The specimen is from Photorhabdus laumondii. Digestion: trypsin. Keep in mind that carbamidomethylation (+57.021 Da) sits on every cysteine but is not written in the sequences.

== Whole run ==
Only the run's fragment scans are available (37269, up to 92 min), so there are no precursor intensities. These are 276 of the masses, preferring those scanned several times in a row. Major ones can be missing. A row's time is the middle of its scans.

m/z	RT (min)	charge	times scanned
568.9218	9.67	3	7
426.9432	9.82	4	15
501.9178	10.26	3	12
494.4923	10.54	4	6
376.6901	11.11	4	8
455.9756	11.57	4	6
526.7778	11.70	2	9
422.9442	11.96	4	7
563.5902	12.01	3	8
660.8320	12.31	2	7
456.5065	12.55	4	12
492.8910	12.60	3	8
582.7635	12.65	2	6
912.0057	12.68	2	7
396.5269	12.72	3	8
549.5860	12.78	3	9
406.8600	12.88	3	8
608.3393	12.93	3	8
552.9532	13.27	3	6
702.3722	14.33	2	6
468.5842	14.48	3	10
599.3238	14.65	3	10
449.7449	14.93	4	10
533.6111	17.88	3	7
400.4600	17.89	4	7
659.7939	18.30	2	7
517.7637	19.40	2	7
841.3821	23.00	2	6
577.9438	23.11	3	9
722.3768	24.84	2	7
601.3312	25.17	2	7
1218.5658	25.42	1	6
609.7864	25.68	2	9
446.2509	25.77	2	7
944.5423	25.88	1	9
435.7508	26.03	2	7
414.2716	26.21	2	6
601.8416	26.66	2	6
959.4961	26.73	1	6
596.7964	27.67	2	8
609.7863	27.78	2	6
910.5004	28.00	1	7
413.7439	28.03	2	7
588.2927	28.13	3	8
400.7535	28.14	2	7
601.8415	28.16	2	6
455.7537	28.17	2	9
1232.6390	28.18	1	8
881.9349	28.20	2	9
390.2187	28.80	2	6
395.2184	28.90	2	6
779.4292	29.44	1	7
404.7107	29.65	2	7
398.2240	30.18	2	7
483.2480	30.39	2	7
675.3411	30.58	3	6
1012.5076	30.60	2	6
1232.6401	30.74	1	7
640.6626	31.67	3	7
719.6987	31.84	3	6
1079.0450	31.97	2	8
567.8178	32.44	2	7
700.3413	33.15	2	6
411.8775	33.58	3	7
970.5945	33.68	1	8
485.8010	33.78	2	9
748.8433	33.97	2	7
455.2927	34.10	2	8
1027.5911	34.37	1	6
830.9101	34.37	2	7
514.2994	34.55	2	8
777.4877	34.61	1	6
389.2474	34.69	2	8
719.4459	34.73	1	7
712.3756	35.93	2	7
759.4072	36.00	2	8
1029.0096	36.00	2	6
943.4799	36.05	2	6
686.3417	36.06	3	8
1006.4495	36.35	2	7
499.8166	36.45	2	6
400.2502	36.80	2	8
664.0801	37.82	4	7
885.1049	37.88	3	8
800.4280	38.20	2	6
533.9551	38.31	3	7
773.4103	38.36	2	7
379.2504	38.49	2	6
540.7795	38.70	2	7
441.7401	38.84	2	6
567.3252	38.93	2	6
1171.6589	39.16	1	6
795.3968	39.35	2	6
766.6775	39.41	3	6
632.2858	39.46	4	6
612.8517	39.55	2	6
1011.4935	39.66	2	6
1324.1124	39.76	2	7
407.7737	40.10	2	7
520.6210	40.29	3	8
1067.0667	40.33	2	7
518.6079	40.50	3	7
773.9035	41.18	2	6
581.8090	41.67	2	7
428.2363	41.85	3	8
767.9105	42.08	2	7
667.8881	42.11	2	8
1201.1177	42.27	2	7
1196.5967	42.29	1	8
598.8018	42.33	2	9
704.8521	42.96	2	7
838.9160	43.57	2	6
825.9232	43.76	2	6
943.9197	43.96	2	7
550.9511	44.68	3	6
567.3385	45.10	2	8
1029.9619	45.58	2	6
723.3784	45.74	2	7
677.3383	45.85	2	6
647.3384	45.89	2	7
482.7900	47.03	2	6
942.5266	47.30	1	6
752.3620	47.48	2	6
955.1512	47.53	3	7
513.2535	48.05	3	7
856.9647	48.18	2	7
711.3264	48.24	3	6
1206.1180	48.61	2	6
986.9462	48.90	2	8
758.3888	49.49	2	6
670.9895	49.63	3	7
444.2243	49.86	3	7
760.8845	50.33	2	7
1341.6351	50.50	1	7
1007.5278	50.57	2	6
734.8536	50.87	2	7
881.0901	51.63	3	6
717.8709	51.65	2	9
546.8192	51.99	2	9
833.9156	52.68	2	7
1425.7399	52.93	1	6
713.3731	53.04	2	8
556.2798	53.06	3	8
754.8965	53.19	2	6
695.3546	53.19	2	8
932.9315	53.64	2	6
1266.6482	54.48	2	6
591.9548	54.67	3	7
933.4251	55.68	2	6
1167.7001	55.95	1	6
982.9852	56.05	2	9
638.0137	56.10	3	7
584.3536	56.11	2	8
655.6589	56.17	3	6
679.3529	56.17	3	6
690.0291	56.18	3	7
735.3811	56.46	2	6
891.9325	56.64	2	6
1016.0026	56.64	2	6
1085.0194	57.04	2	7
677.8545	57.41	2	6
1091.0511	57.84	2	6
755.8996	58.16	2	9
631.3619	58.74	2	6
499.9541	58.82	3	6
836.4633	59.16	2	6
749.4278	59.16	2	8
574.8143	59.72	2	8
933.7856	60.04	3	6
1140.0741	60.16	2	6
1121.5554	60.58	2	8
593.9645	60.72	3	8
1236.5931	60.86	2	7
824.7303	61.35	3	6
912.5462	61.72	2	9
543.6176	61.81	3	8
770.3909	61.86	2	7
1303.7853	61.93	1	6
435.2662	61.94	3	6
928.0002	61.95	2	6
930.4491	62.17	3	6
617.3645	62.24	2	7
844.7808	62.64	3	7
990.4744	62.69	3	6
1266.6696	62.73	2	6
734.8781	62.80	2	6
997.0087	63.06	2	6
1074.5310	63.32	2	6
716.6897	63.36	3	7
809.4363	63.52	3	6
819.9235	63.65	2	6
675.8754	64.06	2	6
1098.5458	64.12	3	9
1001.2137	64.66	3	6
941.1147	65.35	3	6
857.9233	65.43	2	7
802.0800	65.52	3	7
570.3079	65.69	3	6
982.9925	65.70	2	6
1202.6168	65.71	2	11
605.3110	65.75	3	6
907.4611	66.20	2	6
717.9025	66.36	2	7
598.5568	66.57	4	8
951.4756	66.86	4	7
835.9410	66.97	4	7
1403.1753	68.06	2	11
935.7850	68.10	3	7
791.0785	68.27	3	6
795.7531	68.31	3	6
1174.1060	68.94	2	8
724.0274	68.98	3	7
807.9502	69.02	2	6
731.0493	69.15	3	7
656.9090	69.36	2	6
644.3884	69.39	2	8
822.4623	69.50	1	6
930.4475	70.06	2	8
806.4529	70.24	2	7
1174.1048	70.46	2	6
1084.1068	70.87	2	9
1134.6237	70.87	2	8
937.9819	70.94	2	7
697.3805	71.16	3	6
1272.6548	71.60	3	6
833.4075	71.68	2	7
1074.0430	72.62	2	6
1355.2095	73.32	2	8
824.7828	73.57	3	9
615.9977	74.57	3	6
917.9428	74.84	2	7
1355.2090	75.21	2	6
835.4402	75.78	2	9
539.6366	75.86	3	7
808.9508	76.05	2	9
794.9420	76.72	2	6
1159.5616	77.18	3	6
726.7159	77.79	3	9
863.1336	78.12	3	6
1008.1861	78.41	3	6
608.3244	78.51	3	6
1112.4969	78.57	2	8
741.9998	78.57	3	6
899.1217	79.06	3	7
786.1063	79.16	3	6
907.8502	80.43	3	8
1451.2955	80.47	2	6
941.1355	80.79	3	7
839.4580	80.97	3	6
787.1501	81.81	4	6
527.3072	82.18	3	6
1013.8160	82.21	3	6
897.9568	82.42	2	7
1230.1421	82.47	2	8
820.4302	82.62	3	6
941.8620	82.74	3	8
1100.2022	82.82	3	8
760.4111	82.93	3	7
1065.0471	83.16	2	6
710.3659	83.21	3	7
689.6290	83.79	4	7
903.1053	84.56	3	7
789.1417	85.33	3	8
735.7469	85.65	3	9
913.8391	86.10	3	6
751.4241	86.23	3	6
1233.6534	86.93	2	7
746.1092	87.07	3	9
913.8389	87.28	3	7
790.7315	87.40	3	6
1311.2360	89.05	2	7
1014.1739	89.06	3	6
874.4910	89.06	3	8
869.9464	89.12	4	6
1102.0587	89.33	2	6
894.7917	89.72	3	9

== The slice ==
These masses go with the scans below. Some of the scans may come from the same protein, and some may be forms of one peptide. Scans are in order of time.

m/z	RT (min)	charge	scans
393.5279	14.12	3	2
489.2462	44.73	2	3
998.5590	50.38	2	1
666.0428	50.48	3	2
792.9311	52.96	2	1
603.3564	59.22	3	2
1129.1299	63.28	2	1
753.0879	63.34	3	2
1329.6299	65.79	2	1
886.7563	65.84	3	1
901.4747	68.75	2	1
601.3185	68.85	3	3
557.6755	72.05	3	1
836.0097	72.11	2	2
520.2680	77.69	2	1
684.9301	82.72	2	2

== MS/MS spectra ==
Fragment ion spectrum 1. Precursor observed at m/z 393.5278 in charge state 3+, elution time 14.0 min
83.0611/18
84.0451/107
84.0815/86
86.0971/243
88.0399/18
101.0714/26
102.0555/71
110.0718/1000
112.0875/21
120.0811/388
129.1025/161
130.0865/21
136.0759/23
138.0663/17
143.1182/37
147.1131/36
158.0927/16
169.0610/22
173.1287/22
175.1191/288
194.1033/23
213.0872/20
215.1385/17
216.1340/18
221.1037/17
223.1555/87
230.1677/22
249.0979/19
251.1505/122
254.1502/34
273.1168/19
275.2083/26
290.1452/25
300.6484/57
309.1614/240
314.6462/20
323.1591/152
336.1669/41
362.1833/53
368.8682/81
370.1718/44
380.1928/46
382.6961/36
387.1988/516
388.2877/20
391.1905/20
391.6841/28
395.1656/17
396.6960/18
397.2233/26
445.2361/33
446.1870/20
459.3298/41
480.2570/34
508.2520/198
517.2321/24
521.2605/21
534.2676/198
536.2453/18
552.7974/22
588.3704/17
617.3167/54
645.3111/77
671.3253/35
Best candidate: HLEQHFPDR
Estimated probability: 99%
Lower-ranked matches: none
Protein: Glycosyltransferase (GPY51_00300, A0A6L9JIB6)
Ions assigned: y1 at 175.1191, y2 at 290.1452, y3 at 387.1988, y3(2+) at 194.1033, y4 at 534.2676, y5 at 671.3253, y5(2+) at 336.1669, y8(2+) at 521.2605, b2 at 251.1505, b3 at 380.1928, b4 at 508.2520, b5 at 645.3111, b5(2+) at 323.1591, b6(2+) at 396.6960, y1-17 at 158.0927, y2-17 at 273.1168, y3-17 at 370.1718, y6-18(2+) at 391.1905, y6-17(2+) at 391.6841, b3-18 at 362.1833, b5-17(2+) at 314.6462, a2 at 223.1555, a4 at 480.2570, a5 at 617.3167, internal PD at 213.0872, internal EQH at 395.1656, E-18 immonium at 84.0451, L/I immonium at 86.0971, D immonium at 88.0399, Q immonium at 101.0714, E immonium at 102.0555, H immonium at 110.0718, R-17 immonium at 112.0875, F immonium at 120.0811

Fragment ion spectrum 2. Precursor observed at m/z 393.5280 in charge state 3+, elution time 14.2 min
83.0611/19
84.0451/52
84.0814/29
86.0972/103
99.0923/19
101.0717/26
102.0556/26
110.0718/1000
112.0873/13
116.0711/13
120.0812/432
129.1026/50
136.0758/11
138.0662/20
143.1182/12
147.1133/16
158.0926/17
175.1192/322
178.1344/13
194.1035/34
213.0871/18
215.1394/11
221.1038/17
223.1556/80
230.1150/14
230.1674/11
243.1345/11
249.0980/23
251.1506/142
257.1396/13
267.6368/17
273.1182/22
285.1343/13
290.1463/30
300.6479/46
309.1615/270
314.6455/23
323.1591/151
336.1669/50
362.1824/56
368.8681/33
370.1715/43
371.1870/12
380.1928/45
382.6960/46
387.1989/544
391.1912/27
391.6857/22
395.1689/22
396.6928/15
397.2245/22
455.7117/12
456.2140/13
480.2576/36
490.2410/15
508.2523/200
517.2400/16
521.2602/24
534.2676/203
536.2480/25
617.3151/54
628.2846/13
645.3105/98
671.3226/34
Same precursor as scan 1 and at about the same time. The peaks in common include scan 1's y1, y2, y3, y3(2+), y4, y5, y5(2+) and y8(2+).
Best candidate: HLEQHFPDR
Estimated probability: 99%
Lower-ranked matches: none
Protein: Glycosyltransferase (GPY51_00300, A0A6L9JIB6)
Ions assigned: y1 at 175.1192, y2 at 290.1463, y3 at 387.1989, y3(2+) at 194.1035, y4 at 534.2676, y4(2+) at 267.6368, y5 at 671.3226, y5(2+) at 336.1669, y8(2+) at 521.2602, b2 at 251.1506, b3 at 380.1928, b4 at 508.2523, b5 at 645.3105, b5(2+) at 323.1591, b6(2+) at 396.6928, y1-17 at 158.0926, y2-17 at 273.1182, y3-17 at 370.1715, y4-17 at 517.2400, y6-18(2+) at 391.1912, y6-17(2+) at 391.6857, y7-18(2+) at 455.7117, b3-18 at 362.1824, b4-18 at 490.2410, b5-17 at 628.2846, b5-17(2+) at 314.6455, a2 at 223.1556, a4 at 480.2576, a5 at 617.3151, internal PD at 213.0871, internal LE-28 at 215.1394, internal LE at 243.1345, internal HF-28 at 257.1396, internal HF at 285.1343, internal LEQ at 371.1870, internal EQH at 395.1689, E-18 immonium at 84.0451, L/I immonium at 86.0972, Q immonium at 101.0717, E immonium at 102.0556, H immonium at 110.0718, R-17 immonium at 112.0873, F immonium at 120.0812, y7-18(2+) M+1 at 456.2140

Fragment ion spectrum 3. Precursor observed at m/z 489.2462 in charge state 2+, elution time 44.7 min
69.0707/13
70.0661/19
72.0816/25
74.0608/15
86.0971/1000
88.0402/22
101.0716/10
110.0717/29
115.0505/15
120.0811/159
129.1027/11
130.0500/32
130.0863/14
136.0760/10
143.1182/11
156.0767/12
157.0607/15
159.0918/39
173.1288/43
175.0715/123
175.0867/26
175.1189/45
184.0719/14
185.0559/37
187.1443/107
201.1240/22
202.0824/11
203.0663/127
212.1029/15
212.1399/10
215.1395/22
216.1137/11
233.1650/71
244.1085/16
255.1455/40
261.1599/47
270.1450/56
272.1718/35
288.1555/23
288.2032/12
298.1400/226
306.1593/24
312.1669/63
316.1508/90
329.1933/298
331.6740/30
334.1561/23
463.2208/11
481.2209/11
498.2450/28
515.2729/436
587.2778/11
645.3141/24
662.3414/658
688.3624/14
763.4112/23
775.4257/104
Best candidate: DSIFWGPR
Estimated probability: 99%
Lower-ranked matches: none
Protein: Glycosyltransferase (GPY51_00300, A0A6L9JIB6)
Ions assigned: y1 at 175.1189, y2 at 272.1718, y3 at 329.1933, y4 at 515.2729, y5 at 662.3414, y5(2+) at 331.6740, y6 at 775.4257, b2 at 203.0663, b3 at 316.1508, b4 at 463.2208, y2-17 at 255.1455, y3-17 at 312.1669, y4-17 at 498.2450, y5-17 at 645.3141, b2-18 at 185.0559, b3-18 at 298.1400, a1 at 88.0402, a2 at 175.0715, a3 at 288.1555, internal SI-28 at 173.1288, internal SI at 201.1240, internal WG-28 at 216.1137, internal IF-28 at 233.1650, internal WG at 244.1085, internal IF at 261.1599, internal FW-28 at 306.1593, internal FW at 334.1561, P immonium at 70.0661, L/I immonium at 86.0971, F immonium at 120.0811, W immonium at 159.0918

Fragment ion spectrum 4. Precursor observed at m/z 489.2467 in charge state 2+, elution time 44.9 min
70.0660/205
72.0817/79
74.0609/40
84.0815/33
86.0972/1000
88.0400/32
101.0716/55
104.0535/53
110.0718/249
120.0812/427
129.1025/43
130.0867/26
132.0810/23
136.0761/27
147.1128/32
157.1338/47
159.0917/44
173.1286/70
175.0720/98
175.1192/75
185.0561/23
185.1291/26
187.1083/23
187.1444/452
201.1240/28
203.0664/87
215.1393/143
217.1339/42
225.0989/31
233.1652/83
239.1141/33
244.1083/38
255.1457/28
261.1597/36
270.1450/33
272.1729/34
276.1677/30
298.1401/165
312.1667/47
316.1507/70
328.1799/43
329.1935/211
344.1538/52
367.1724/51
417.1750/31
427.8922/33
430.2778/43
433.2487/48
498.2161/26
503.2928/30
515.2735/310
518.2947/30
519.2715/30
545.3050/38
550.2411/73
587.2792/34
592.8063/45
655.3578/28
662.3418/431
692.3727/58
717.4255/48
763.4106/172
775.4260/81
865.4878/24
The same precursor as scan 3 and at about the same time. The peaks in common include scan 3's b2, b3, y1, y2, y3, y4, y5 and y6.
Best candidate: DSIFWGPR
Estimated probability: 99%
Lower-ranked matches: none
Protein: Glycosyltransferase (GPY51_00300, A0A6L9JIB6)
Ions assigned: y1 at 175.1192, y2 at 272.1729, y3 at 329.1935, y4 at 515.2735, y5 at 662.3418, y6 at 775.4260, b2 at 203.0664, b3 at 316.1507, y2-17 at 255.1457, y3-17 at 312.1667, b2-18 at 185.0561, b3-18 at 298.1401, a1 at 88.0400, a2 at 175.0720, internal SI-28 at 173.1286, internal SI at 201.1240, internal IF-28 at 233.1652, internal WG at 244.1083, internal IF at 261.1597, P immonium at 70.0660, L/I immonium at 86.0972, F immonium at 120.0812, W immonium at 159.0917

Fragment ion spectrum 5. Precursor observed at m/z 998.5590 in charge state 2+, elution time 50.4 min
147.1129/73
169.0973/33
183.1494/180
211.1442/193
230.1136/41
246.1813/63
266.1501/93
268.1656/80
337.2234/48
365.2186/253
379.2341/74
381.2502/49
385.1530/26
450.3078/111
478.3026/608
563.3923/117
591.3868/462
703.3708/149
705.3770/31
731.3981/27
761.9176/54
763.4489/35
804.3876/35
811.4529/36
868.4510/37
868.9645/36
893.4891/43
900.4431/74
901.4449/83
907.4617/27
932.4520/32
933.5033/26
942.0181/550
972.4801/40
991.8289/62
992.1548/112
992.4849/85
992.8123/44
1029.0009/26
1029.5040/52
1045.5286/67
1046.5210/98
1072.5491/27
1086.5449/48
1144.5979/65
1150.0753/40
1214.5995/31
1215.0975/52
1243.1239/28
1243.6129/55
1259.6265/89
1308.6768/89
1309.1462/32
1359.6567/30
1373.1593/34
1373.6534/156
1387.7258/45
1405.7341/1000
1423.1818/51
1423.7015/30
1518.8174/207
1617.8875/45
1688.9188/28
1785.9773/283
Best candidate: IPPAVLPPELTHEQLVDK
Estimated probability: 99%
Lower-ranked matches: none
Protein: Glycosyltransferase (GPY51_00300, A0A6L9JIB6)
Ions assigned: y1 at 147.1129, y6 at 731.3981, y7 at 868.4510, y11 at 1308.6768, y12 at 1405.7341, y12(2+) at 703.3708, y13 at 1518.8174, y14 at 1617.8875, y15 at 1688.9188, y16 at 1785.9773, y16(2+) at 893.4891, y17(2+) at 942.0181, b2 at 211.1442, b4 at 379.2341, b5 at 478.3026, b6 at 591.3868, b14(2+) at 761.9176, y12-18 at 1387.7258, y17-17(2+) at 933.5033, a2 at 183.1494, a5 at 450.3078, a6 at 563.3923, internal PA at 169.0973, internal PPA at 266.1501, internal PAV at 268.1656, internal PPAV at 365.2186, internal PAVL at 381.2502

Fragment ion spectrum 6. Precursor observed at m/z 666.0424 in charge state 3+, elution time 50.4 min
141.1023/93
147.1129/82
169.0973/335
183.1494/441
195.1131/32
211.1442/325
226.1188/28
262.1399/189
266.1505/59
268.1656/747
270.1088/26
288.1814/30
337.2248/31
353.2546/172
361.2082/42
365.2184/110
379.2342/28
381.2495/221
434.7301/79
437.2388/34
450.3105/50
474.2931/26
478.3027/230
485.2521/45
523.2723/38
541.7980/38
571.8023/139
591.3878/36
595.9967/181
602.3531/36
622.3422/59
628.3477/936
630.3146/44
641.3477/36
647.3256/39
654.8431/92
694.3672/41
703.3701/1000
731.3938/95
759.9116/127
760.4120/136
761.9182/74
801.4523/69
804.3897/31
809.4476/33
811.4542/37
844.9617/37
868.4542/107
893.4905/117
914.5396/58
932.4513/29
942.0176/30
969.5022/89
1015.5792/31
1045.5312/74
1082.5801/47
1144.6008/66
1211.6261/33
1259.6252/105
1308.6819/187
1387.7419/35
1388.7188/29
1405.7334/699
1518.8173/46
Same neutral mass as scan 5, at another charge and at about the same time. Recurring here: that scan's y6, y7, y11, y12, y12(2+), y13, y16(2+) and y17(2+).
Best candidate: IPPAVLPPELTHEQLVDK
Estimated probability: 99%
Lower-ranked matches: none
Protein: Glycosyltransferase (GPY51_00300, A0A6L9JIB6)
Ions assigned: y1 at 147.1129, y2 at 262.1399, y3 at 361.2082, y4 at 474.2931, y5 at 602.3531, y6 at 731.3938, y7 at 868.4542, y7(2+) at 434.7301, y8 at 969.5022, y8(2+) at 485.2521, y9 at 1082.5801, y9(2+) at 541.7980, y10 at 1211.6261, y11 at 1308.6819, y11(2+) at 654.8431, y12 at 1405.7334, y12(2+) at 703.3701, y13 at 1518.8173, y13(2+) at 759.9116, y14(2+) at 809.4476, y15(2+) at 844.9617, y16(2+) at 893.4905, y16(3+) at 595.9967, y17(2+) at 942.0176, y17(3+) at 628.3477, b2 at 211.1442, b4 at 379.2342, b5 at 478.3027, b6 at 591.3878, b9 at 914.5396, b14(2+) at 761.9182, y12-17 at 1388.7188, y12-18(2+) at 694.3672, a2 at 183.1494, a5 at 450.3105, internal PA-28 at 141.1023, internal PA at 169.0973, internal PP at 195.1131, internal PPA at 266.1505, internal PAV at 268.1656, internal PPAV at 365.2184, internal PAVL at 381.2495, internal LPPE at 437.2388, y13(2+) M+1 at 760.4120

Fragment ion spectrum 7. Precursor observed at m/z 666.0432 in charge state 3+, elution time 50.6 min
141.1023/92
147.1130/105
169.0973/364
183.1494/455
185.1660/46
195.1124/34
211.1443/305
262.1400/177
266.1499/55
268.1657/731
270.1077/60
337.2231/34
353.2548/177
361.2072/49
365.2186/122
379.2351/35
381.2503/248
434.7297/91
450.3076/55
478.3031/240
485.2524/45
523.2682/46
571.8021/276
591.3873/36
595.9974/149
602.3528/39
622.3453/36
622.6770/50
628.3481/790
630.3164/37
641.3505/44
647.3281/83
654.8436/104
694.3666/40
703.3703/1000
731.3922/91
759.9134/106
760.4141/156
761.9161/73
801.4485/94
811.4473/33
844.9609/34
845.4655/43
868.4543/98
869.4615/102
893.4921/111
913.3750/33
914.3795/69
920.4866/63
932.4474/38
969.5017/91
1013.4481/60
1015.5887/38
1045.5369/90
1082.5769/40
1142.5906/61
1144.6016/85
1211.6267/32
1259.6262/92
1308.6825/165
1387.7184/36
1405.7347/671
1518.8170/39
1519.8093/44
Same precursor as scan 6 and at about the same time. The peaks in common include that scan's y12, y12(2+), y13, y13(2+), y15(2+), y16(2+), y16(3+) and y17(3+).
Best candidate: IPPAVLPPELTHEQLVDK
Estimated probability: 99%
Lower-ranked matches: none
Protein: Glycosyltransferase (GPY51_00300, A0A6L9JIB6)
Ions assigned: y1 at 147.1130, y2 at 262.1400, y3 at 361.2072, y5 at 602.3528, y6 at 731.3922, y7 at 868.4543, y7(2+) at 434.7297, y8 at 969.5017, y8(2+) at 485.2524, y9 at 1082.5769, y10 at 1211.6267, y11 at 1308.6825, y11(2+) at 654.8436, y12 at 1405.7347, y12(2+) at 703.3703, y13 at 1518.8170, y13(2+) at 759.9134, y15(2+) at 844.9609, y16(2+) at 893.4921, y16(3+) at 595.9974, y17(3+) at 628.3481, b2 at 211.1443, b4 at 379.2351, b5 at 478.3031, b6 at 591.3873, b14(2+) at 761.9161, y12-18 at 1387.7184, y12-18(2+) at 694.3666, a2 at 183.1494, a5 at 450.3076, internal PA-28 at 141.1023, internal PA at 169.0973, internal PP at 195.1124, internal PPA at 266.1499, internal PAV at 268.1657, internal PPAV at 365.2186, internal PAVL at 381.2503, y13(2+) M+1 at 760.4141, y15(2+) M+1 at 845.4655, y7 M+1 at 869.4615, y13 M+1 at 1519.8093

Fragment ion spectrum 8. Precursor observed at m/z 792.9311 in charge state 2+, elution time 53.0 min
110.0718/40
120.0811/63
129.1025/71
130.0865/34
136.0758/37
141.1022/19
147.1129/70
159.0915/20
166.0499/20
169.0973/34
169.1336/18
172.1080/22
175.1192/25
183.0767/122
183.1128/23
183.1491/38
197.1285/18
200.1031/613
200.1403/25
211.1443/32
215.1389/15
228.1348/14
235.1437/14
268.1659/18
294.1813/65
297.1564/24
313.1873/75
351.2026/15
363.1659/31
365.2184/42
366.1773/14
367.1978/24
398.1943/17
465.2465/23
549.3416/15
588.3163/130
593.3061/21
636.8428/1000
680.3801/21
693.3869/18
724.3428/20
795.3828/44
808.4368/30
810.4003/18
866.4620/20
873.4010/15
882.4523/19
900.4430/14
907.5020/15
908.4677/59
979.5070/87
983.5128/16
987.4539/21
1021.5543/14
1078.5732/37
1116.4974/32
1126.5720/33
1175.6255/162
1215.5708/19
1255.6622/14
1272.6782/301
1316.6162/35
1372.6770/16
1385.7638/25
Best candidate: AQLPPGNVQMALAFK
Estimated probability: 99%
Lower-ranked matches: none
Protein: Glycosyltransferase (GPY51_00300, A0A6L9JIB6)
Ions assigned: y1 at 147.1129, y2 at 294.1813, y3 at 365.2184, y5 at 549.3416, y6 at 680.3801, y7 at 808.4368, y8 at 907.5020, y9 at 1021.5543, y10 at 1078.5732, y11 at 1175.6255, y11(2+) at 588.3163, y12 at 1272.6782, y12(2+) at 636.8428, y13 at 1385.7638, y13(2+) at 693.3869, b2 at 200.1031, b3 at 313.1873, y1-18 at 129.1025, y1-17 at 130.0865, y12-17 at 1255.6622, b2-17 at 183.0767, a2 at 172.1080, internal LP-28 at 183.1491, internal VQ-28 at 200.1403, internal LP at 211.1443, internal VQ at 228.1348, internal PPGN at 366.1773, internal PPGNV at 465.2465, internal PPGNVQ at 593.3061, F immonium at 120.0811

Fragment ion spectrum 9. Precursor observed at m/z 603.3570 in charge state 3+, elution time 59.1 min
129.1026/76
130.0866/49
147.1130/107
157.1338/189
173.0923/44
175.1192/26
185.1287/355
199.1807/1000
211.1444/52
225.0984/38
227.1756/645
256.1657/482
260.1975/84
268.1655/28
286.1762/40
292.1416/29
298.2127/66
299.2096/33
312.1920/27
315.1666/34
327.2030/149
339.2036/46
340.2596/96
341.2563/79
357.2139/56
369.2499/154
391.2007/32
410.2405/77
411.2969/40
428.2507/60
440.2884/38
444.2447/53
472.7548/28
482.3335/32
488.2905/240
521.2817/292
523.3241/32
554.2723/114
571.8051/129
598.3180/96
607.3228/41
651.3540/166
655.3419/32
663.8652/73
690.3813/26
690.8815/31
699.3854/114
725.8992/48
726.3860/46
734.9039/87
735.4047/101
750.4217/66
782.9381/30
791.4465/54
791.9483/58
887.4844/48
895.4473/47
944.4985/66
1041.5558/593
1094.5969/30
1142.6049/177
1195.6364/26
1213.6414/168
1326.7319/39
Best candidate: IIIAALATPGHVYPMLK
Estimated probability: 99%
Lower-ranked matches: none
Protein: Glycosyltransferase (GPY51_00300, A0A6L9JIB6)
Ions assigned: y1 at 147.1130, y2 at 260.1975, y4 at 488.2905, y5 at 651.3540, y6 at 750.4217, y7 at 887.4844, y7(2+) at 444.2447, y8 at 944.4985, y8(2+) at 472.7548, y9 at 1041.5558, y9(2+) at 521.2817, y10 at 1142.6049, y10(2+) at 571.8051, y11 at 1213.6414, y11(2+) at 607.3228, y12 at 1326.7319, y12(2+) at 663.8652, y13(2+) at 699.3854, y14(2+) at 734.9039, y15(2+) at 791.4465, b2 at 227.1756, b3 at 340.2596, b4 at 411.2969, b5 at 482.3335, y1-18 at 129.1026, y1-17 at 130.0866, y11-18 at 1195.6364, y11-18(2+) at 598.3180, y13-18(2+) at 690.3813, y14-18(2+) at 725.8992, y14-17(2+) at 726.3860, y15-17(2+) at 782.9381, a2 at 199.1807, internal IA-28 at 157.1338, internal AT at 173.0923, internal IA at 185.1287, internal IAA at 256.1657, internal LAT-18 at 268.1655, internal LAT at 286.1762, internal PGH at 292.1416, internal IIA at 298.2127, internal AALA at 327.2030, internal ALAT at 357.2139, internal IIAA at 369.2499, internal PGHVY at 554.2723, y13-18(2+) M+1 at 690.8815, y14(2+) M+1 at 735.4047, y15(2+) M+1 at 791.9483

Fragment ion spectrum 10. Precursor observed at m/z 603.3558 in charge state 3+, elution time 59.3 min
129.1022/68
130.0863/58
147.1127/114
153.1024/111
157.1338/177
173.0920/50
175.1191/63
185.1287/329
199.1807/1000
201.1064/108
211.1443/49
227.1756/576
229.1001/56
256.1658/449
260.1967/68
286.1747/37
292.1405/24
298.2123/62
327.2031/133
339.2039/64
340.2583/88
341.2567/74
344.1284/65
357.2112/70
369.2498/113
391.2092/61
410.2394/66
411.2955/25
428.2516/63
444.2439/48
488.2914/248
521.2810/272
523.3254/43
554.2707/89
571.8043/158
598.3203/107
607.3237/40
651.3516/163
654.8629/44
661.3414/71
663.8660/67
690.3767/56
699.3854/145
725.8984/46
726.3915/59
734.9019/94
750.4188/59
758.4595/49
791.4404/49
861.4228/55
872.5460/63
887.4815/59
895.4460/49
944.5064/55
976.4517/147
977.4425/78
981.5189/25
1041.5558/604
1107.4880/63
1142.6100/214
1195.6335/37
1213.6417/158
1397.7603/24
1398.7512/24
Same precursor as scan 9 and at about the same time. Recurring here: that scan's y10, y10(2+), y11, y11(2+), y12(2+), y13(2+), y14(2+) and y15(2+).
Best candidate: IIIAALATPGHVYPMLK
Estimated probability: 99%
Lower-ranked matches: none
Protein: Glycosyltransferase (GPY51_00300, A0A6L9JIB6)
Ions assigned: y1 at 147.1127, y2 at 260.1967, y4 at 488.2914, y5 at 651.3516, y6 at 750.4188, y7 at 887.4815, y7(2+) at 444.2439, y8 at 944.5064, y9 at 1041.5558, y9(2+) at 521.2810, y10 at 1142.6100, y10(2+) at 571.8043, y11 at 1213.6417, y11(2+) at 607.3237, y12(2+) at 663.8660, y13 at 1397.7603, y13(2+) at 699.3854, y14(2+) at 734.9019, y15(2+) at 791.4404, b2 at 227.1756, b3 at 340.2583, b4 at 411.2955, y1-18 at 129.1022, y1-17 at 130.0863, y11-18 at 1195.6335, y11-18(2+) at 598.3203, y12-18(2+) at 654.8629, y13-18(2+) at 690.3767, y14-18(2+) at 725.8984, y14-17(2+) at 726.3915, a2 at 199.1807, internal IA-28 at 157.1338, internal AT at 173.0920, internal IA at 185.1287, internal PM-28 at 201.1064, internal PM at 229.1001, internal IAA at 256.1658, internal LAT at 286.1747, internal PGH at 292.1405, internal IIA at 298.2123, internal AALA at 327.2031, internal ALAT at 357.2112, internal IIAA at 369.2498, internal PGHV at 391.2092, internal PGHVY at 554.2707, y13 M+1 at 1398.7512

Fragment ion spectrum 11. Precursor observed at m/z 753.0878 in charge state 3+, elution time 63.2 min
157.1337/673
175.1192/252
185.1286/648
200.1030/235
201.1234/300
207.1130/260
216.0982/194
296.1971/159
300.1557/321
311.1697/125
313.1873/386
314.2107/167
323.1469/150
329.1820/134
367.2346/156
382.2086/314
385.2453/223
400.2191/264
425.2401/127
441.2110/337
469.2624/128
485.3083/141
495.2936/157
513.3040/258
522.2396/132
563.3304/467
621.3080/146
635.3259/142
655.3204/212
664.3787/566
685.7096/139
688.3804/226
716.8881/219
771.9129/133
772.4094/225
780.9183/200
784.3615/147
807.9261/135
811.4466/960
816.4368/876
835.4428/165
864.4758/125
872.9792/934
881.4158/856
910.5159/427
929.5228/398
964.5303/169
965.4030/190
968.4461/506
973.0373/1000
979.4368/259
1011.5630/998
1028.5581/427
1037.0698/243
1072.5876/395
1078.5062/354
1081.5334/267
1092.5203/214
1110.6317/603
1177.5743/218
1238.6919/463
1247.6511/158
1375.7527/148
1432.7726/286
Best candidate: IAQSLIAQGHQVTVFTGALFR
Estimated probability: 99%
Lower-ranked matches: none
Protein: Glycosyltransferase (GPY51_00300, A0A6L9JIB6)
Ions assigned: y1 at 175.1192, y5 at 563.3304, y6 at 664.3787, y7 at 811.4466, y8 at 910.5159, y9 at 1011.5630, y10 at 1110.6317, y11 at 1238.6919, y12 at 1375.7527, y12(2+) at 688.3804, y13 at 1432.7726, y13(2+) at 716.8881, y14(2+) at 780.9183, y15(2+) at 816.4368, y16(2+) at 872.9792, y17(2+) at 929.5228, y18(2+) at 973.0373, y19(2+) at 1037.0698, y20(2+) at 1072.5876, b2 at 185.1286, b3 at 313.1873, b4 at 400.2191, b5 at 513.3040, y14-18(2+) at 771.9129, y14-17(2+) at 772.4094, y15-17(2+) at 807.9261, y18-17(2+) at 964.5303, y19-17(2+) at 1028.5581, b4-18 at 382.2086, b5-18 at 495.2936, a2 at 157.1337, a5 at 485.3083, internal AQ at 200.1030, internal SL at 201.1234, internal QS at 216.0982, internal SLI-18 at 296.1971, internal QSL-18 at 311.1697, internal SLI at 314.2107, internal QGH at 323.1469, internal QSL at 329.1820, internal SLIA at 385.2453
Likely interfering peptide: SFSEDGKDVLVLSPEADFFR (3+), giving y3 at 469.2624, y5 at 655.3204, y6 at 784.3615, y7 at 881.4158, y8 at 968.4461, b10 at 1078.5062, y9 at 1081.5334, b11 at 1177.5743

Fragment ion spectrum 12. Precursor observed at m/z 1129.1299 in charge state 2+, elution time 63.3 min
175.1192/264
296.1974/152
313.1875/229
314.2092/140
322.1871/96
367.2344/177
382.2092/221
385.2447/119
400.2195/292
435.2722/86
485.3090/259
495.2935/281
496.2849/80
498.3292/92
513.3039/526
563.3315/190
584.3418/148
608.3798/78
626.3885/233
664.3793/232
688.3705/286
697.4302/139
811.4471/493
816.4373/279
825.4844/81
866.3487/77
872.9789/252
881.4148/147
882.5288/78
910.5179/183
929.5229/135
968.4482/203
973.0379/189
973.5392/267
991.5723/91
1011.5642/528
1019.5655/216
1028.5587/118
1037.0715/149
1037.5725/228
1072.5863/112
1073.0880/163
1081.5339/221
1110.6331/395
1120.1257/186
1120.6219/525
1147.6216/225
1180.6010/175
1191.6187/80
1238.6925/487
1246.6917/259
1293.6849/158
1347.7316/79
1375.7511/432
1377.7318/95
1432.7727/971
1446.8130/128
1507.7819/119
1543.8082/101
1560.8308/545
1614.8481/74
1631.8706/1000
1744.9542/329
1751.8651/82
Same neutral mass as scan 11, in a different charge state and at about the same time. Shared peaks include scan 11's y12, y13, y15(2+), y16(2+), y17(2+), y18(2+), y19(2+) and y20(2+).
Best candidate: IAQSLIAQGHQVTVFTGALFR
Estimated probability: 99%
Lower-ranked matches: none
Protein: Glycosyltransferase (GPY51_00300, A0A6L9JIB6)
Ions assigned: y1 at 175.1192, y2 at 322.1871, y3 at 435.2722, y5 at 563.3315, y6 at 664.3793, y7 at 811.4471, y8 at 910.5179, y9 at 1011.5642, y10 at 1110.6331, y11 at 1238.6925, y12 at 1375.7511, y13 at 1432.7727, y14 at 1560.8308, y15 at 1631.8706, y15(2+) at 816.4373, y16 at 1744.9542, y16(2+) at 872.9789, y17(2+) at 929.5229, y18(2+) at 973.0379, y19(2+) at 1037.0715, y20(2+) at 1072.5863, b3 at 313.1875, b4 at 400.2195, b5 at 513.3039, b6 at 626.3885, b7 at 697.4302, b8 at 825.4844, b10 at 1019.5655, b11 at 1147.6216, b12 at 1246.6917, b13 at 1347.7316, b14 at 1446.8130, y14-17 at 1543.8082, y15-17 at 1614.8481, y19-17(2+) at 1028.5587, b4-18 at 382.2092, b5-18 at 495.2935, b6-18 at 608.3798, a5 at 485.3090, a10 at 991.5723, prec-18(2+) at 1120.1257, prec-17(2+) at 1120.6219, internal SLI-18 at 296.1974, internal SLI at 314.2092, internal SLIA at 385.2447, y18(2+) M+1 at 973.5392, y19(2+) M+1 at 1037.5725, y20(2+) M+1 at 1073.0880
Likely interfering peptide: SFSEDGKDVLVLSPEADFFR (2+), giving b8 at 866.3487, y7 at 881.4148, y8 at 968.4482, y9 at 1081.5339, y10 at 1180.6010, y11 at 1293.6849, y13 at 1507.7819

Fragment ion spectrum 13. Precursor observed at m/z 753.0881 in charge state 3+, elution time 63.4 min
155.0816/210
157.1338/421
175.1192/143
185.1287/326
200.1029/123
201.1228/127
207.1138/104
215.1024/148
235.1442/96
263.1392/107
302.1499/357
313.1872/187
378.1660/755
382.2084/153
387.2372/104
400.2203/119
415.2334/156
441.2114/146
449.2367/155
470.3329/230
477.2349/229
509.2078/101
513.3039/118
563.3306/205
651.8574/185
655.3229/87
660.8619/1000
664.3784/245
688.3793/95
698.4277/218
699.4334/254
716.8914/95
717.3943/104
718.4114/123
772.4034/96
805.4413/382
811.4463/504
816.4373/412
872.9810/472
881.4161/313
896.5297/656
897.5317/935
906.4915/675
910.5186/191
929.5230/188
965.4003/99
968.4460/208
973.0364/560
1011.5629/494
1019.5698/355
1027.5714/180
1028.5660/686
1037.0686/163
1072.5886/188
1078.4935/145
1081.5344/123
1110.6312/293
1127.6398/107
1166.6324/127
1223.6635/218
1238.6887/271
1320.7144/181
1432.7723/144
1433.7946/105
The same precursor as scan 11 and at about the same time. Shared peaks include that scan's y13, y13(2+), y15(2+), y16(2+), y17(2+), y18(2+), y19(2+) and y20(2+).
Best candidate: IAQSLIAQGHQVTVFTGALFR
Estimated probability: 99%
Lower-ranked matches: none
Protein: Glycosyltransferase (GPY51_00300, A0A6L9JIB6)
Ions assigned: y1 at 175.1192, y5 at 563.3306, y6 at 664.3784, y7 at 811.4463, y8 at 910.5186, y9 at 1011.5629, y10 at 1110.6312, y11 at 1238.6887, y12(2+) at 688.3793, y13 at 1432.7723, y13(2+) at 716.8914, y15(2+) at 816.4373, y16(2+) at 872.9810, y17(2+) at 929.5230, y18(2+) at 973.0364, y19(2+) at 1037.0686, y20(2+) at 1072.5886, b2 at 185.1287, b3 at 313.1872, b4 at 400.2203, b5 at 513.3039, b10 at 1019.5698, y14-17(2+) at 772.4034, b4-18 at 382.2084, a2 at 157.1338, internal AQ at 200.1029, internal SL at 201.1228, internal TVFT at 449.2367, y13(2+) M+1 at 717.3943, y13 M+1 at 1433.7946
Likely interfering peptide: SFSEDGKDVLVLSPEADFFR (3+), giving y5 at 655.3229, y7 at 881.4161, y8 at 968.4460, b10 at 1078.4935, y9 at 1081.5344

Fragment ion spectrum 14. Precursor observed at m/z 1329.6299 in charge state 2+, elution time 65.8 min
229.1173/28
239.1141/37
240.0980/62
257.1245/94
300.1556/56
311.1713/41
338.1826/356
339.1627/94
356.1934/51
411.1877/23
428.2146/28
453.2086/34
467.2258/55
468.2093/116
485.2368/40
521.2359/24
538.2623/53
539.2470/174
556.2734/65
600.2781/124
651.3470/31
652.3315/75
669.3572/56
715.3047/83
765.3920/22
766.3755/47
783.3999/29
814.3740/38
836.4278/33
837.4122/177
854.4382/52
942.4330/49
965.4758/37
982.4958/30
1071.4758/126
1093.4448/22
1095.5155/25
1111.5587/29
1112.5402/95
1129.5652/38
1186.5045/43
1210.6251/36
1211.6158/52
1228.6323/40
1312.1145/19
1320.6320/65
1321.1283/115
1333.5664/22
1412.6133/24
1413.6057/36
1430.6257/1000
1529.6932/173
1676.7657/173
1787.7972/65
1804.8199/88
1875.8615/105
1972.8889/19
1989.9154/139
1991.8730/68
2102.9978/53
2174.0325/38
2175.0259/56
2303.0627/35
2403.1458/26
Best candidate: QQVEALNAQFVPFDEQVDFDYR
Estimated probability: 99%
Lower-ranked matches: none
Protein: Glycosyltransferase (GPY51_00300, A0A6L9JIB6)
Ions assigned: y2 at 338.1826, y3 at 453.2086, y4 at 600.2781, y5 at 715.3047, y6 at 814.3740, y7 at 942.4330, y8 at 1071.4758, y9 at 1186.5045, y10 at 1333.5664, y11 at 1430.6257, y12 at 1529.6932, y13 at 1676.7657, y14 at 1804.8199, y15 at 1875.8615, y16 at 1989.9154, y17 at 2102.9978, y18 at 2174.0325, y19 at 2303.0627, b2 at 257.1245, b3 at 356.1934, b4 at 485.2368, b5 at 556.2734, b6 at 669.3572, b7 at 783.3999, b8 at 854.4382, b9 at 982.4958, b10 at 1129.5652, b11 at 1228.6323, y11-18 at 1412.6133, y11-17 at 1413.6057, y14-17 at 1787.7972, y16-17 at 1972.8889, b2-18 at 239.1141, b2-17 at 240.0980, b3-17 at 339.1627, b4-18 at 467.2258, b4-17 at 468.2093, b5-18 at 538.2623, b5-17 at 539.2470, b6-18 at 651.3470, b6-17 at 652.3315, b7-18 at 765.3920, b7-17 at 766.3755, b8-18 at 836.4278, b8-17 at 837.4122, b9-17 at 965.4758, b10-18 at 1111.5587, b10-17 at 1112.5402, b11-18 at 1210.6251, b11-17 at 1211.6158, prec-18(2+) at 1320.6320, internal VE at 229.1173, internal VEA at 300.1556, internal QVEA at 428.2146, prec-18(2+) M+1 at 1321.1283, y18 M+1 at 2175.0259

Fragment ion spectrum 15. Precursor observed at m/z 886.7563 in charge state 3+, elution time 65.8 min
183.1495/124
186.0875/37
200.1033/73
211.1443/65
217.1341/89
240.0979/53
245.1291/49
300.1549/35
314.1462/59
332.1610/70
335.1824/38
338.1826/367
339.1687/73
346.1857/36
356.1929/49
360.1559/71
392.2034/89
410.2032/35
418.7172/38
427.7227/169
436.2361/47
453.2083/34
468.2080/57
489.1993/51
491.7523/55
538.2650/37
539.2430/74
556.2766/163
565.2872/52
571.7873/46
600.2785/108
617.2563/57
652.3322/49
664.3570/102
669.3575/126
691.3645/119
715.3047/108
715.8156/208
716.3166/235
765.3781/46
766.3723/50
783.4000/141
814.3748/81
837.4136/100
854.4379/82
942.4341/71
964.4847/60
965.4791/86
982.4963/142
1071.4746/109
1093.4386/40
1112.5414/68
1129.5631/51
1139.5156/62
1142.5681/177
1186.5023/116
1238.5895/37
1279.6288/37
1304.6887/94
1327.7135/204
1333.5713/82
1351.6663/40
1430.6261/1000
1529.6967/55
Same neutral mass as scan 14, in a different charge state and at about the same time. The peaks in common include that scan's y5, y6, y7, y8, y9, y10, y11 and y12.
Best candidate: QQVEALNAQFVPFDEQVDFDYR
Estimated probability: 99%
Lower-ranked matches: none
Protein: Glycosyltransferase (GPY51_00300, A0A6L9JIB6)
Ions assigned: y2 at 338.1826, y3 at 453.2083, y4 at 600.2785, y5 at 715.3047, y6 at 814.3748, y7 at 942.4341, y8 at 1071.4746, y9 at 1186.5023, y10 at 1333.5713, y11 at 1430.6261, y11(2+) at 715.8156, y12 at 1529.6967, b3 at 356.1929, b5 at 556.2766, b6 at 669.3575, b7 at 783.4000, b8 at 854.4379, b9 at 982.4963, b10 at 1129.5631, b2-17 at 240.0979, b3-17 at 339.1687, b4-17 at 468.2080, b5-18 at 538.2650, b5-17 at 539.2430, b6-17 at 652.3322, b7-17 at 766.3723, b8-17 at 837.4136, b9-18 at 964.4847, b9-17 at 965.4791, b10-17 at 1112.5414, internal NA at 186.0875, internal AQ at 200.1033, internal PF-28 at 217.1341, internal PF at 245.1291, internal VEA at 300.1549, internal NAQ at 314.1462, internal PFD at 360.1559, internal PFDE at 489.1993, internal PFDEQ at 617.2563, internal PFDEQV at 716.3166

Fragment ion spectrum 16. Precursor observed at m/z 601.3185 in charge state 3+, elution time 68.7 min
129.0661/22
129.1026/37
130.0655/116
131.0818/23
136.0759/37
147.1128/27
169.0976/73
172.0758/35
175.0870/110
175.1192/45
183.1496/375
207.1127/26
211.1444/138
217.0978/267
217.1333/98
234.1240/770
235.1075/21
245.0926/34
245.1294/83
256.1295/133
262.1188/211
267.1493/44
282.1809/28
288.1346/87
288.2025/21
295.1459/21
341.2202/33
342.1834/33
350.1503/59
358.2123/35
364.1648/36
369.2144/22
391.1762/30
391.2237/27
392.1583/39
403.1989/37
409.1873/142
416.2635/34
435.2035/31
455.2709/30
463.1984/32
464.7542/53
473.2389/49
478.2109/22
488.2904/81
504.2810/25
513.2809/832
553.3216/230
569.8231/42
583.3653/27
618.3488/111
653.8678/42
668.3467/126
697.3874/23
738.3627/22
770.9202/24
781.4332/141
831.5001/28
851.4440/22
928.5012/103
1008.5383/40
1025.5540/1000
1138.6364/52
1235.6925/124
Best candidate: NFFSAPIPFLDHQLR
Estimated probability: 99%
Lower-ranked matches: none
Protein: Glycosyltransferase (GPY51_00300, A0A6L9JIB6)
Ions assigned: y1 at 175.1192, y2 at 288.2025, y3 at 416.2635, y4 at 553.3216, y5 at 668.3467, y6 at 781.4332, y6(2+) at 391.2237, y7 at 928.5012, y7(2+) at 464.7542, y8 at 1025.5540, y8(2+) at 513.2809, y9 at 1138.6364, y9(2+) at 569.8231, y10 at 1235.6925, y10(2+) at 618.3488, y11(2+) at 653.8678, y12(2+) at 697.3874, y13(2+) at 770.9202, b2 at 262.1188, b3 at 409.1873, b2-17 at 245.0926, b3-18 at 391.1762, b3-17 at 392.1583, b4-18 at 478.2109, a2 at 234.1240, internal AP at 169.0976, internal PI-28 at 183.1496, internal FS-28 at 207.1127, internal PI at 211.1444, internal FS-18 at 217.0978, internal PF-28 at 217.1333, internal FS at 235.1075, internal PF at 245.1294, internal SAP at 256.1295, internal FF-28 at 267.1493, internal API at 282.1809, internal FF at 295.1459, internal IPF at 358.2123, internal SAPI at 369.2144, internal FSAP at 403.1989, internal PIPF at 455.2709, internal PFLD at 473.2389, internal PFLDHQ at 738.3627

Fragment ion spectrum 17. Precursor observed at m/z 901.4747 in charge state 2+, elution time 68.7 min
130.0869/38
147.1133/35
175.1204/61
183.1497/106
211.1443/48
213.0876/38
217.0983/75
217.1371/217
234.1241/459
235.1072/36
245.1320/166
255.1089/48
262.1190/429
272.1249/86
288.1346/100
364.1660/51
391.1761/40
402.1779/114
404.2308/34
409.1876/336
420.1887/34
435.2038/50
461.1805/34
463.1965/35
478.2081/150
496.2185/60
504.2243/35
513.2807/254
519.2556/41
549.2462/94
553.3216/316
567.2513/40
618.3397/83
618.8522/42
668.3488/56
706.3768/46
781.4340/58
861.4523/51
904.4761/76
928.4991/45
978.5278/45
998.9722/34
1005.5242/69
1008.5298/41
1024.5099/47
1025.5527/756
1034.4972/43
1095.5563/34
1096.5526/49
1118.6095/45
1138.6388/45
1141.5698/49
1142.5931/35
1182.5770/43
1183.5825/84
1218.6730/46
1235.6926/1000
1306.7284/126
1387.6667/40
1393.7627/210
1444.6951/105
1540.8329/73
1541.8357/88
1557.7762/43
The same neutral mass as scan 16, at another charge and at about the same time. Recurring here: scan 16's y4, y5, y6, y7, y8, y8(2+), y9 and y10.
Best candidate: NFFSAPIPFLDHQLR
Estimated probability: 99%
Lower-ranked matches: none
Protein: Glycosyltransferase (GPY51_00300, A0A6L9JIB6)
Ions assigned: y1 at 175.1204, y4 at 553.3216, y5 at 668.3488, y6 at 781.4340, y7 at 928.4991, y8 at 1025.5527, y8(2+) at 513.2807, y9 at 1138.6388, y10 at 1235.6926, y11 at 1306.7284, y12 at 1393.7627, y13 at 1540.8329, b2 at 262.1190, b3 at 409.1876, b4 at 496.2185, b5 at 567.2513, y8-17 at 1008.5298, y10-17 at 1218.6730, b3-18 at 391.1761, b4-18 at 478.2081, b5-18 at 549.2462, a2 at 234.1241, internal PI-28 at 183.1497, internal PI at 211.1443, internal FS-18 at 217.0983, internal FS at 235.1072, y13 M+1 at 1541.8357
Likely interfering peptide: MIIGGFSAYSGVVDWAK (2+), giving y1 at 147.1133, b2 at 245.1320, y3 at 404.2308, y4 at 519.2556, y8 at 861.4523, y9 at 1024.5099, y10 at 1095.5563, y11 at 1182.5770, b12 at 1183.5825

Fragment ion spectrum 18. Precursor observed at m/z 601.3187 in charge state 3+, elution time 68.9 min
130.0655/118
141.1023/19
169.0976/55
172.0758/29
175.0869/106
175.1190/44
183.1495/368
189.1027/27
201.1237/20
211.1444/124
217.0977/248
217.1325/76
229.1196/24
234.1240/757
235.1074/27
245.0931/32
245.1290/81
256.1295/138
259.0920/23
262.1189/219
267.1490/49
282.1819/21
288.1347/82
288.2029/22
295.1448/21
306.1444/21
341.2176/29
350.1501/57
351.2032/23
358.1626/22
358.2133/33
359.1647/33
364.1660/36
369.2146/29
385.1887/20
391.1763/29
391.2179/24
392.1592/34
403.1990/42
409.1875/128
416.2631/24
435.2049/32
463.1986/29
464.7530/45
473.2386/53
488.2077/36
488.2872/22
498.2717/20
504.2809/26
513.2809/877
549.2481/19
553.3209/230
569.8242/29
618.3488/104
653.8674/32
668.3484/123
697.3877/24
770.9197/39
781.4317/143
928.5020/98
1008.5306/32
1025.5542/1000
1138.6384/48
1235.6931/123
Same neutral mass as scan 17, in a different charge state and at about the same time. The peaks in common include scan 17's y4, y5, y6, y7, y8, y8(2+), y9 and y10.
Best candidate: NFFSAPIPFLDHQLR
Estimated probability: 99%
Lower-ranked matches: none
Protein: Glycosyltransferase (GPY51_00300, A0A6L9JIB6)
Ions assigned: y1 at 175.1190, y2 at 288.2029, y3 at 416.2631, y4 at 553.3209, y5 at 668.3484, y6 at 781.4317, y6(2+) at 391.2179, y7 at 928.5020, y7(2+) at 464.7530, y8 at 1025.5542, y8(2+) at 513.2809, y9 at 1138.6384, y9(2+) at 569.8242, y10 at 1235.6931, y10(2+) at 618.3488, y11(2+) at 653.8674, y12(2+) at 697.3877, y13(2+) at 770.9197, b2 at 262.1189, b3 at 409.1875, y8-17 at 1008.5306, y8-18(2+) at 504.2809, b2-17 at 245.0931, b3-18 at 391.1763, b3-17 at 392.1592, b5-18 at 549.2481, a2 at 234.1240, internal AP-28 at 141.1023, internal AP at 169.0976, internal PI-28 at 183.1495, internal LD-28 at 201.1237, internal PI at 211.1444, internal FS-18 at 217.0977, internal PF-28 at 217.1325, internal LD at 229.1196, internal FS at 235.1074, internal PF at 245.1290, internal SAP at 256.1295, internal FF-28 at 267.1490, internal API at 282.1819, internal FSA-18 at 288.1347, internal FF at 295.1448, internal FSA at 306.1444, internal IPF at 358.2133, internal SAPI at 369.2146, internal FSAP at 403.1990, internal PFLD at 473.2386

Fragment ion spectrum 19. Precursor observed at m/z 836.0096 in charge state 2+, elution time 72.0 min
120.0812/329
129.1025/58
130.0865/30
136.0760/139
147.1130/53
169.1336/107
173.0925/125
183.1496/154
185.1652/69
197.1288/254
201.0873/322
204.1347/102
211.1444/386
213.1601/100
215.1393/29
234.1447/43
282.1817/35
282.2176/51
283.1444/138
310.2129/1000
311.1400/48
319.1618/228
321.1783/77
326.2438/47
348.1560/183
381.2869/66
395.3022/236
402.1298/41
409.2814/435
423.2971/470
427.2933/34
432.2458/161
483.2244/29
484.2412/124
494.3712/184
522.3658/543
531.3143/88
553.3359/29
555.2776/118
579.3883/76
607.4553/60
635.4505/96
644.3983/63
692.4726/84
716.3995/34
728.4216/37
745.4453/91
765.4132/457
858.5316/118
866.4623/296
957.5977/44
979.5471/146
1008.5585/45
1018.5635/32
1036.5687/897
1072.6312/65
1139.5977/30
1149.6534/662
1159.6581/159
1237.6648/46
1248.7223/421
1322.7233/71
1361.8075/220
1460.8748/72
Best candidate: LPVIVIGITPLAYSSK
Estimated probability: 99%
Lower-ranked matches: none
Protein: Glycosyltransferase (GPY51_00300, A0A6L9JIB6)
Ions assigned: y1 at 147.1130, y2 at 234.1447, y3 at 321.1783, y4 at 484.2412, y5 at 555.2776, y7 at 765.4132, y8 at 866.4623, y9 at 979.5471, y10 at 1036.5687, y11 at 1149.6534, y12 at 1248.7223, y13 at 1361.8075, y14 at 1460.8748, b2 at 211.1444, b3 at 310.2129, b4 at 423.2971, b5 at 522.3658, b6 at 635.4505, b7 at 692.4726, y1-18 at 129.1025, y1-17 at 130.0865, y10-18 at 1018.5635, a2 at 183.1496, a3 at 282.2176, a4 at 395.3022, a5 at 494.3712, a6 at 607.4553, internal PV-28 at 169.1336, internal VI-28 at 185.1652, internal PV at 197.1288, internal VI at 213.1601, internal IT at 215.1393, internal PLA at 282.1817, internal IVI at 326.2438, internal PVIV at 409.2814, internal PVIVIG at 579.3883, Y immonium at 136.0760

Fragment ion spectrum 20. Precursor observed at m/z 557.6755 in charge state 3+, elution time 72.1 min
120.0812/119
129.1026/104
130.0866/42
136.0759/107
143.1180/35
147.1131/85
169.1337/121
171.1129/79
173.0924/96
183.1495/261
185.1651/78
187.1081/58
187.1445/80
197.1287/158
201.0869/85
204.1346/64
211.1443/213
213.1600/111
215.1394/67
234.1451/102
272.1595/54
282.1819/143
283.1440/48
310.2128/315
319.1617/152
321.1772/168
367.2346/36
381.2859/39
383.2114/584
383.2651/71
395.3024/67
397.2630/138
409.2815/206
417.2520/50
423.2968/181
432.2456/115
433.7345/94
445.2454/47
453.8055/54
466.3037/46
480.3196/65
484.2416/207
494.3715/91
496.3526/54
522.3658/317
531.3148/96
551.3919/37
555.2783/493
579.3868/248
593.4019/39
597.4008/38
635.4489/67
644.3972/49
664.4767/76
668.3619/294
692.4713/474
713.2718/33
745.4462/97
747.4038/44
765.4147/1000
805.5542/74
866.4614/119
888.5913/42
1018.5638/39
The same neutral mass as scan 19, at another charge and at about the same time. Shared peaks include scan 19's b7, y1, y2, y3, y4, y5, y7 and y8.
Best candidate: LPVIVIGITPLAYSSK
Estimated probability: 99%
Lower-ranked matches: none
Protein: Glycosyltransferase (GPY51_00300, A0A6L9JIB6)
Ions assigned: y1 at 147.1131, y2 at 234.1451, y3 at 321.1772, y4 at 484.2416, y5 at 555.2783, y6 at 668.3619, y7 at 765.4147, y7(2+) at 383.2114, y8 at 866.4614, y8(2+) at 433.7345, b2 at 211.1443, b3 at 310.2128, b4 at 423.2968, b5 at 522.3658, b6 at 635.4489, b7 at 692.4713, b8 at 805.5542, y1-18 at 129.1026, y1-17 at 130.0866, y7-18 at 747.4038, y10-18 at 1018.5638, b9-18 at 888.5913, a2 at 183.1495, a4 at 395.3024, a5 at 494.3715, a7 at 664.4767, internal IG-28 at 143.1180, internal PV-28 at 169.1337, internal IG at 171.1129, internal VI-28 at 185.1651, internal IT-28 at 187.1445, internal PV at 197.1287, internal VI at 213.1600, internal IT at 215.1394, internal GIT at 272.1595, internal PLA at 282.1819, internal IVIG at 383.2651, internal PVIV at 409.2815, internal PLAY at 445.2454, internal PVIVIG at 579.3868, Y immonium at 136.0759

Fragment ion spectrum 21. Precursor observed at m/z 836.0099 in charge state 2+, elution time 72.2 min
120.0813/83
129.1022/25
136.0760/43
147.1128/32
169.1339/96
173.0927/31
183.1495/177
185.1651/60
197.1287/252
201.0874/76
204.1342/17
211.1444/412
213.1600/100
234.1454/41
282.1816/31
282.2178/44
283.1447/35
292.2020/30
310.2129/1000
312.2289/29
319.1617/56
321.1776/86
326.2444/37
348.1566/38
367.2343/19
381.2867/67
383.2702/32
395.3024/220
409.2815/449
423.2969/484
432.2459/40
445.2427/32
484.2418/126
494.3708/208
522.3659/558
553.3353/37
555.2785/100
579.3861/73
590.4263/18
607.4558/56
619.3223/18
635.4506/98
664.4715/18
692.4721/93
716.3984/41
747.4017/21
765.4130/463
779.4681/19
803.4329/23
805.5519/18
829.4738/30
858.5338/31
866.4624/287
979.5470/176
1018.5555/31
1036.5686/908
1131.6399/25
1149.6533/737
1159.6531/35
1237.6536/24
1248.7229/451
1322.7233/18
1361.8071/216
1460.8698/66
Same neutral mass as scan 20, in a different charge state and at about the same time. Shared peaks include that scan's b8, y1, y2, y3, y4, y5, y7 and y8.
Best candidate: LPVIVIGITPLAYSSK
Estimated probability: 99%
Lower-ranked matches: none
Protein: Glycosyltransferase (GPY51_00300, A0A6L9JIB6)
Ions assigned: y1 at 147.1128, y2 at 234.1454, y3 at 321.1776, y4 at 484.2418, y5 at 555.2785, y7 at 765.4130, y8 at 866.4624, y9 at 979.5470, y10 at 1036.5686, y11 at 1149.6533, y12 at 1248.7229, y13 at 1361.8071, y14 at 1460.8698, y15(2+) at 779.4681, b2 at 211.1444, b3 at 310.2129, b4 at 423.2969, b5 at 522.3659, b6 at 635.4506, b7 at 692.4721, b8 at 805.5519, y1-18 at 129.1022, y7-18 at 747.4017, y10-18 at 1018.5555, y11-18 at 1131.6399, b3-18 at 292.2020, a2 at 183.1495, a3 at 282.2178, a4 at 395.3024, a5 at 494.3708, a6 at 607.4558, a7 at 664.4715, internal PV-28 at 169.1339, internal VI-28 at 185.1651, internal PV at 197.1287, internal VI at 213.1600, internal PLA at 282.1816, internal VIV at 312.2289, internal IVI at 326.2444, internal IVIG at 383.2702, internal PVIV at 409.2815, internal PLAY at 445.2427, internal PVIVIG at 579.3861, Y immonium at 136.0760

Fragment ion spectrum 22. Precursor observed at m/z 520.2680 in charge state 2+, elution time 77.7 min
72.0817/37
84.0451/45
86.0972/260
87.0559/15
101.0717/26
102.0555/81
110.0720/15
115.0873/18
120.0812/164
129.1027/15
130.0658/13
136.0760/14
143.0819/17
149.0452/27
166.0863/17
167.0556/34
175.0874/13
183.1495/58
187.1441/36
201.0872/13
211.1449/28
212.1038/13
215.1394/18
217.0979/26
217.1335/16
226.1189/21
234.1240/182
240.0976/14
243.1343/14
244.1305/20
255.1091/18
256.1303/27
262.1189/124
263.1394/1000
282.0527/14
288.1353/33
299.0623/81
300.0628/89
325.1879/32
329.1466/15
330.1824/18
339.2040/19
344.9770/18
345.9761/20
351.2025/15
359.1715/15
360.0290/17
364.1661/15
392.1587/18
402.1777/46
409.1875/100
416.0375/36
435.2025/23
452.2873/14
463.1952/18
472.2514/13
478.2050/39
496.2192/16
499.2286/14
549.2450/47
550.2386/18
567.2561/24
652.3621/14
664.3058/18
Against scan 16, this peptide measures about 762.41 Da lighter. The peaks in common include scan 16's b2 and b3. Moved by the same mass: scan 16's y7 to 166.0863 (y1 here), y8 to 263.1394 (y2 here).
Best candidate: NFFSAPIPF
Estimated probability: 99%
Lower-ranked matches: none
Protein: Glycosyltransferase (GPY51_00300, A0A6L9JIB6)
Ions assigned: y1 at 166.0863, y2 at 263.1394, b2 at 262.1189, b3 at 409.1875, b4 at 496.2192, b5 at 567.2561, b6 at 664.3058, b3-17 at 392.1587, b4-18 at 478.2050, b5-18 at 549.2450, a1 at 87.0559, a2 at 234.1240, internal PI-28 at 183.1495, internal PI at 211.1449, internal SAP at 256.1303, L/I immonium at 86.0972, F immonium at 120.0812, b5-18 M+1 at 550.2386

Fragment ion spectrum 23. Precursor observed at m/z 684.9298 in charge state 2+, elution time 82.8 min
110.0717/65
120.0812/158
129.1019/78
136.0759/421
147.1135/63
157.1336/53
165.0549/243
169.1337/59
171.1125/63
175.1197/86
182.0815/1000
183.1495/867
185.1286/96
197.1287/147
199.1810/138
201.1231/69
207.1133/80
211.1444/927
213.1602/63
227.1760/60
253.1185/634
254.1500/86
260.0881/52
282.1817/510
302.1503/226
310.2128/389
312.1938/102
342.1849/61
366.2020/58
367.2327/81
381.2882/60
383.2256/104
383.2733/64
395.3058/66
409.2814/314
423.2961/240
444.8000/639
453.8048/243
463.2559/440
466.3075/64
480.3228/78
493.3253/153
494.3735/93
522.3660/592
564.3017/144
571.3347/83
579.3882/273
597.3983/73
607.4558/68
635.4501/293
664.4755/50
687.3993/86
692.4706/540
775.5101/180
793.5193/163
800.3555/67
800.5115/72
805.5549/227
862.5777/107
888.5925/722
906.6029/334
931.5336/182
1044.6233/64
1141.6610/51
Compared with scan 19, the neutral mass is about 302.16 Da lighter. The peaks in common include that scan's b2, b3, b4, b5, b6 and b7. Shifted by that mass: scan 19's y4 to 182.0815 (y1 here), y5 to 253.1185 (y2 here), y7 to 463.2559 (y4 here), y8 to 564.3017 (y5 here).
Best candidate: LPVIVIGITPLAY
Estimated probability: 99%
Lower-ranked matches: none
Protein: Glycosyltransferase (GPY51_00300, A0A6L9JIB6)
Ions assigned: y1 at 182.0815, y2 at 253.1185, y3 at 366.2020, y4 at 463.2559, y5 at 564.3017, b2 at 211.1444, b3 at 310.2128, b4 at 423.2961, b5 at 522.3660, b6 at 635.4501, b7 at 692.4706, b8 at 805.5549, b9 at 906.6029, b9-18 at 888.5925, a2 at 183.1495, a4 at 395.3058, a5 at 494.3735, a6 at 607.4558, a7 at 664.4755, internal LA-28 at 157.1336, internal PV-28 at 169.1337, internal IG at 171.1125, internal LA at 185.1286, internal PV at 197.1287, internal VI at 213.1602, internal PLA at 282.1817, internal ITP at 312.1938, internal TPLA at 383.2256, internal PVIV at 409.2814, internal PVIVIG at 579.3882, Y immonium at 136.0759

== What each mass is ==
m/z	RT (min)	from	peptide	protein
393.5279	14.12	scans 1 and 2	HLEQHFPDR	Glycosyltransferase (A0A6L9JIB6)
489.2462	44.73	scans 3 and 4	DSIFWGPR	Glycosyltransferase (A0A6L9JIB6)
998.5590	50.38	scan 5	IPPAVLPPELTHEQLVDK	Glycosyltransferase (A0A6L9JIB6)
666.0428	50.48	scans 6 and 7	IPPAVLPPELTHEQLVDK	Glycosyltransferase (A0A6L9JIB6)
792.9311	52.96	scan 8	AQLPPGNVQMALAFK	Glycosyltransferase (A0A6L9JIB6)
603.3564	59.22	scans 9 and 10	IIIAALATPGHVYPMLK	Glycosyltransferase (A0A6L9JIB6)
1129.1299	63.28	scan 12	IAQSLIAQGHQVTVFTGALFR	Glycosyltransferase (A0A6L9JIB6)
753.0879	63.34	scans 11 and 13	IAQSLIAQGHQVTVFTGALFR	Glycosyltransferase (A0A6L9JIB6)
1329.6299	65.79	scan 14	QQVEALNAQFVPFDEQVDFDYR	Glycosyltransferase (A0A6L9JIB6)
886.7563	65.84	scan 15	QQVEALNAQFVPFDEQVDFDYR	Glycosyltransferase (A0A6L9JIB6)
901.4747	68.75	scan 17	NFFSAPIPFLDHQLR	Glycosyltransferase (A0A6L9JIB6)
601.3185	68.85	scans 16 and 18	NFFSAPIPFLDHQLR	Glycosyltransferase (A0A6L9JIB6)
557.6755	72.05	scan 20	LPVIVIGITPLAYSSK	Glycosyltransferase (A0A6L9JIB6)
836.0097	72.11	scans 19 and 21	LPVIVIGITPLAYSSK	Glycosyltransferase (A0A6L9JIB6)
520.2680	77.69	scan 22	NFFSAPIPF	Glycosyltransferase (A0A6L9JIB6)
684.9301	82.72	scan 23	LPVIVIGITPLAY	Glycosyltransferase (A0A6L9JIB6)

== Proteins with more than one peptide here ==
- Scans 1, 2, 3, 4, 5, 6, 7, 8, 9, 10, 11, 12, 13, 14, 15, 16, 17, 18, 19, 20, 21, 22 and 23: 11 peptides of Glycosyltransferase (GPY51_00300, A0A6L9JIB6). These scans cover residues 4-102 and 134-175 of its 432 residues.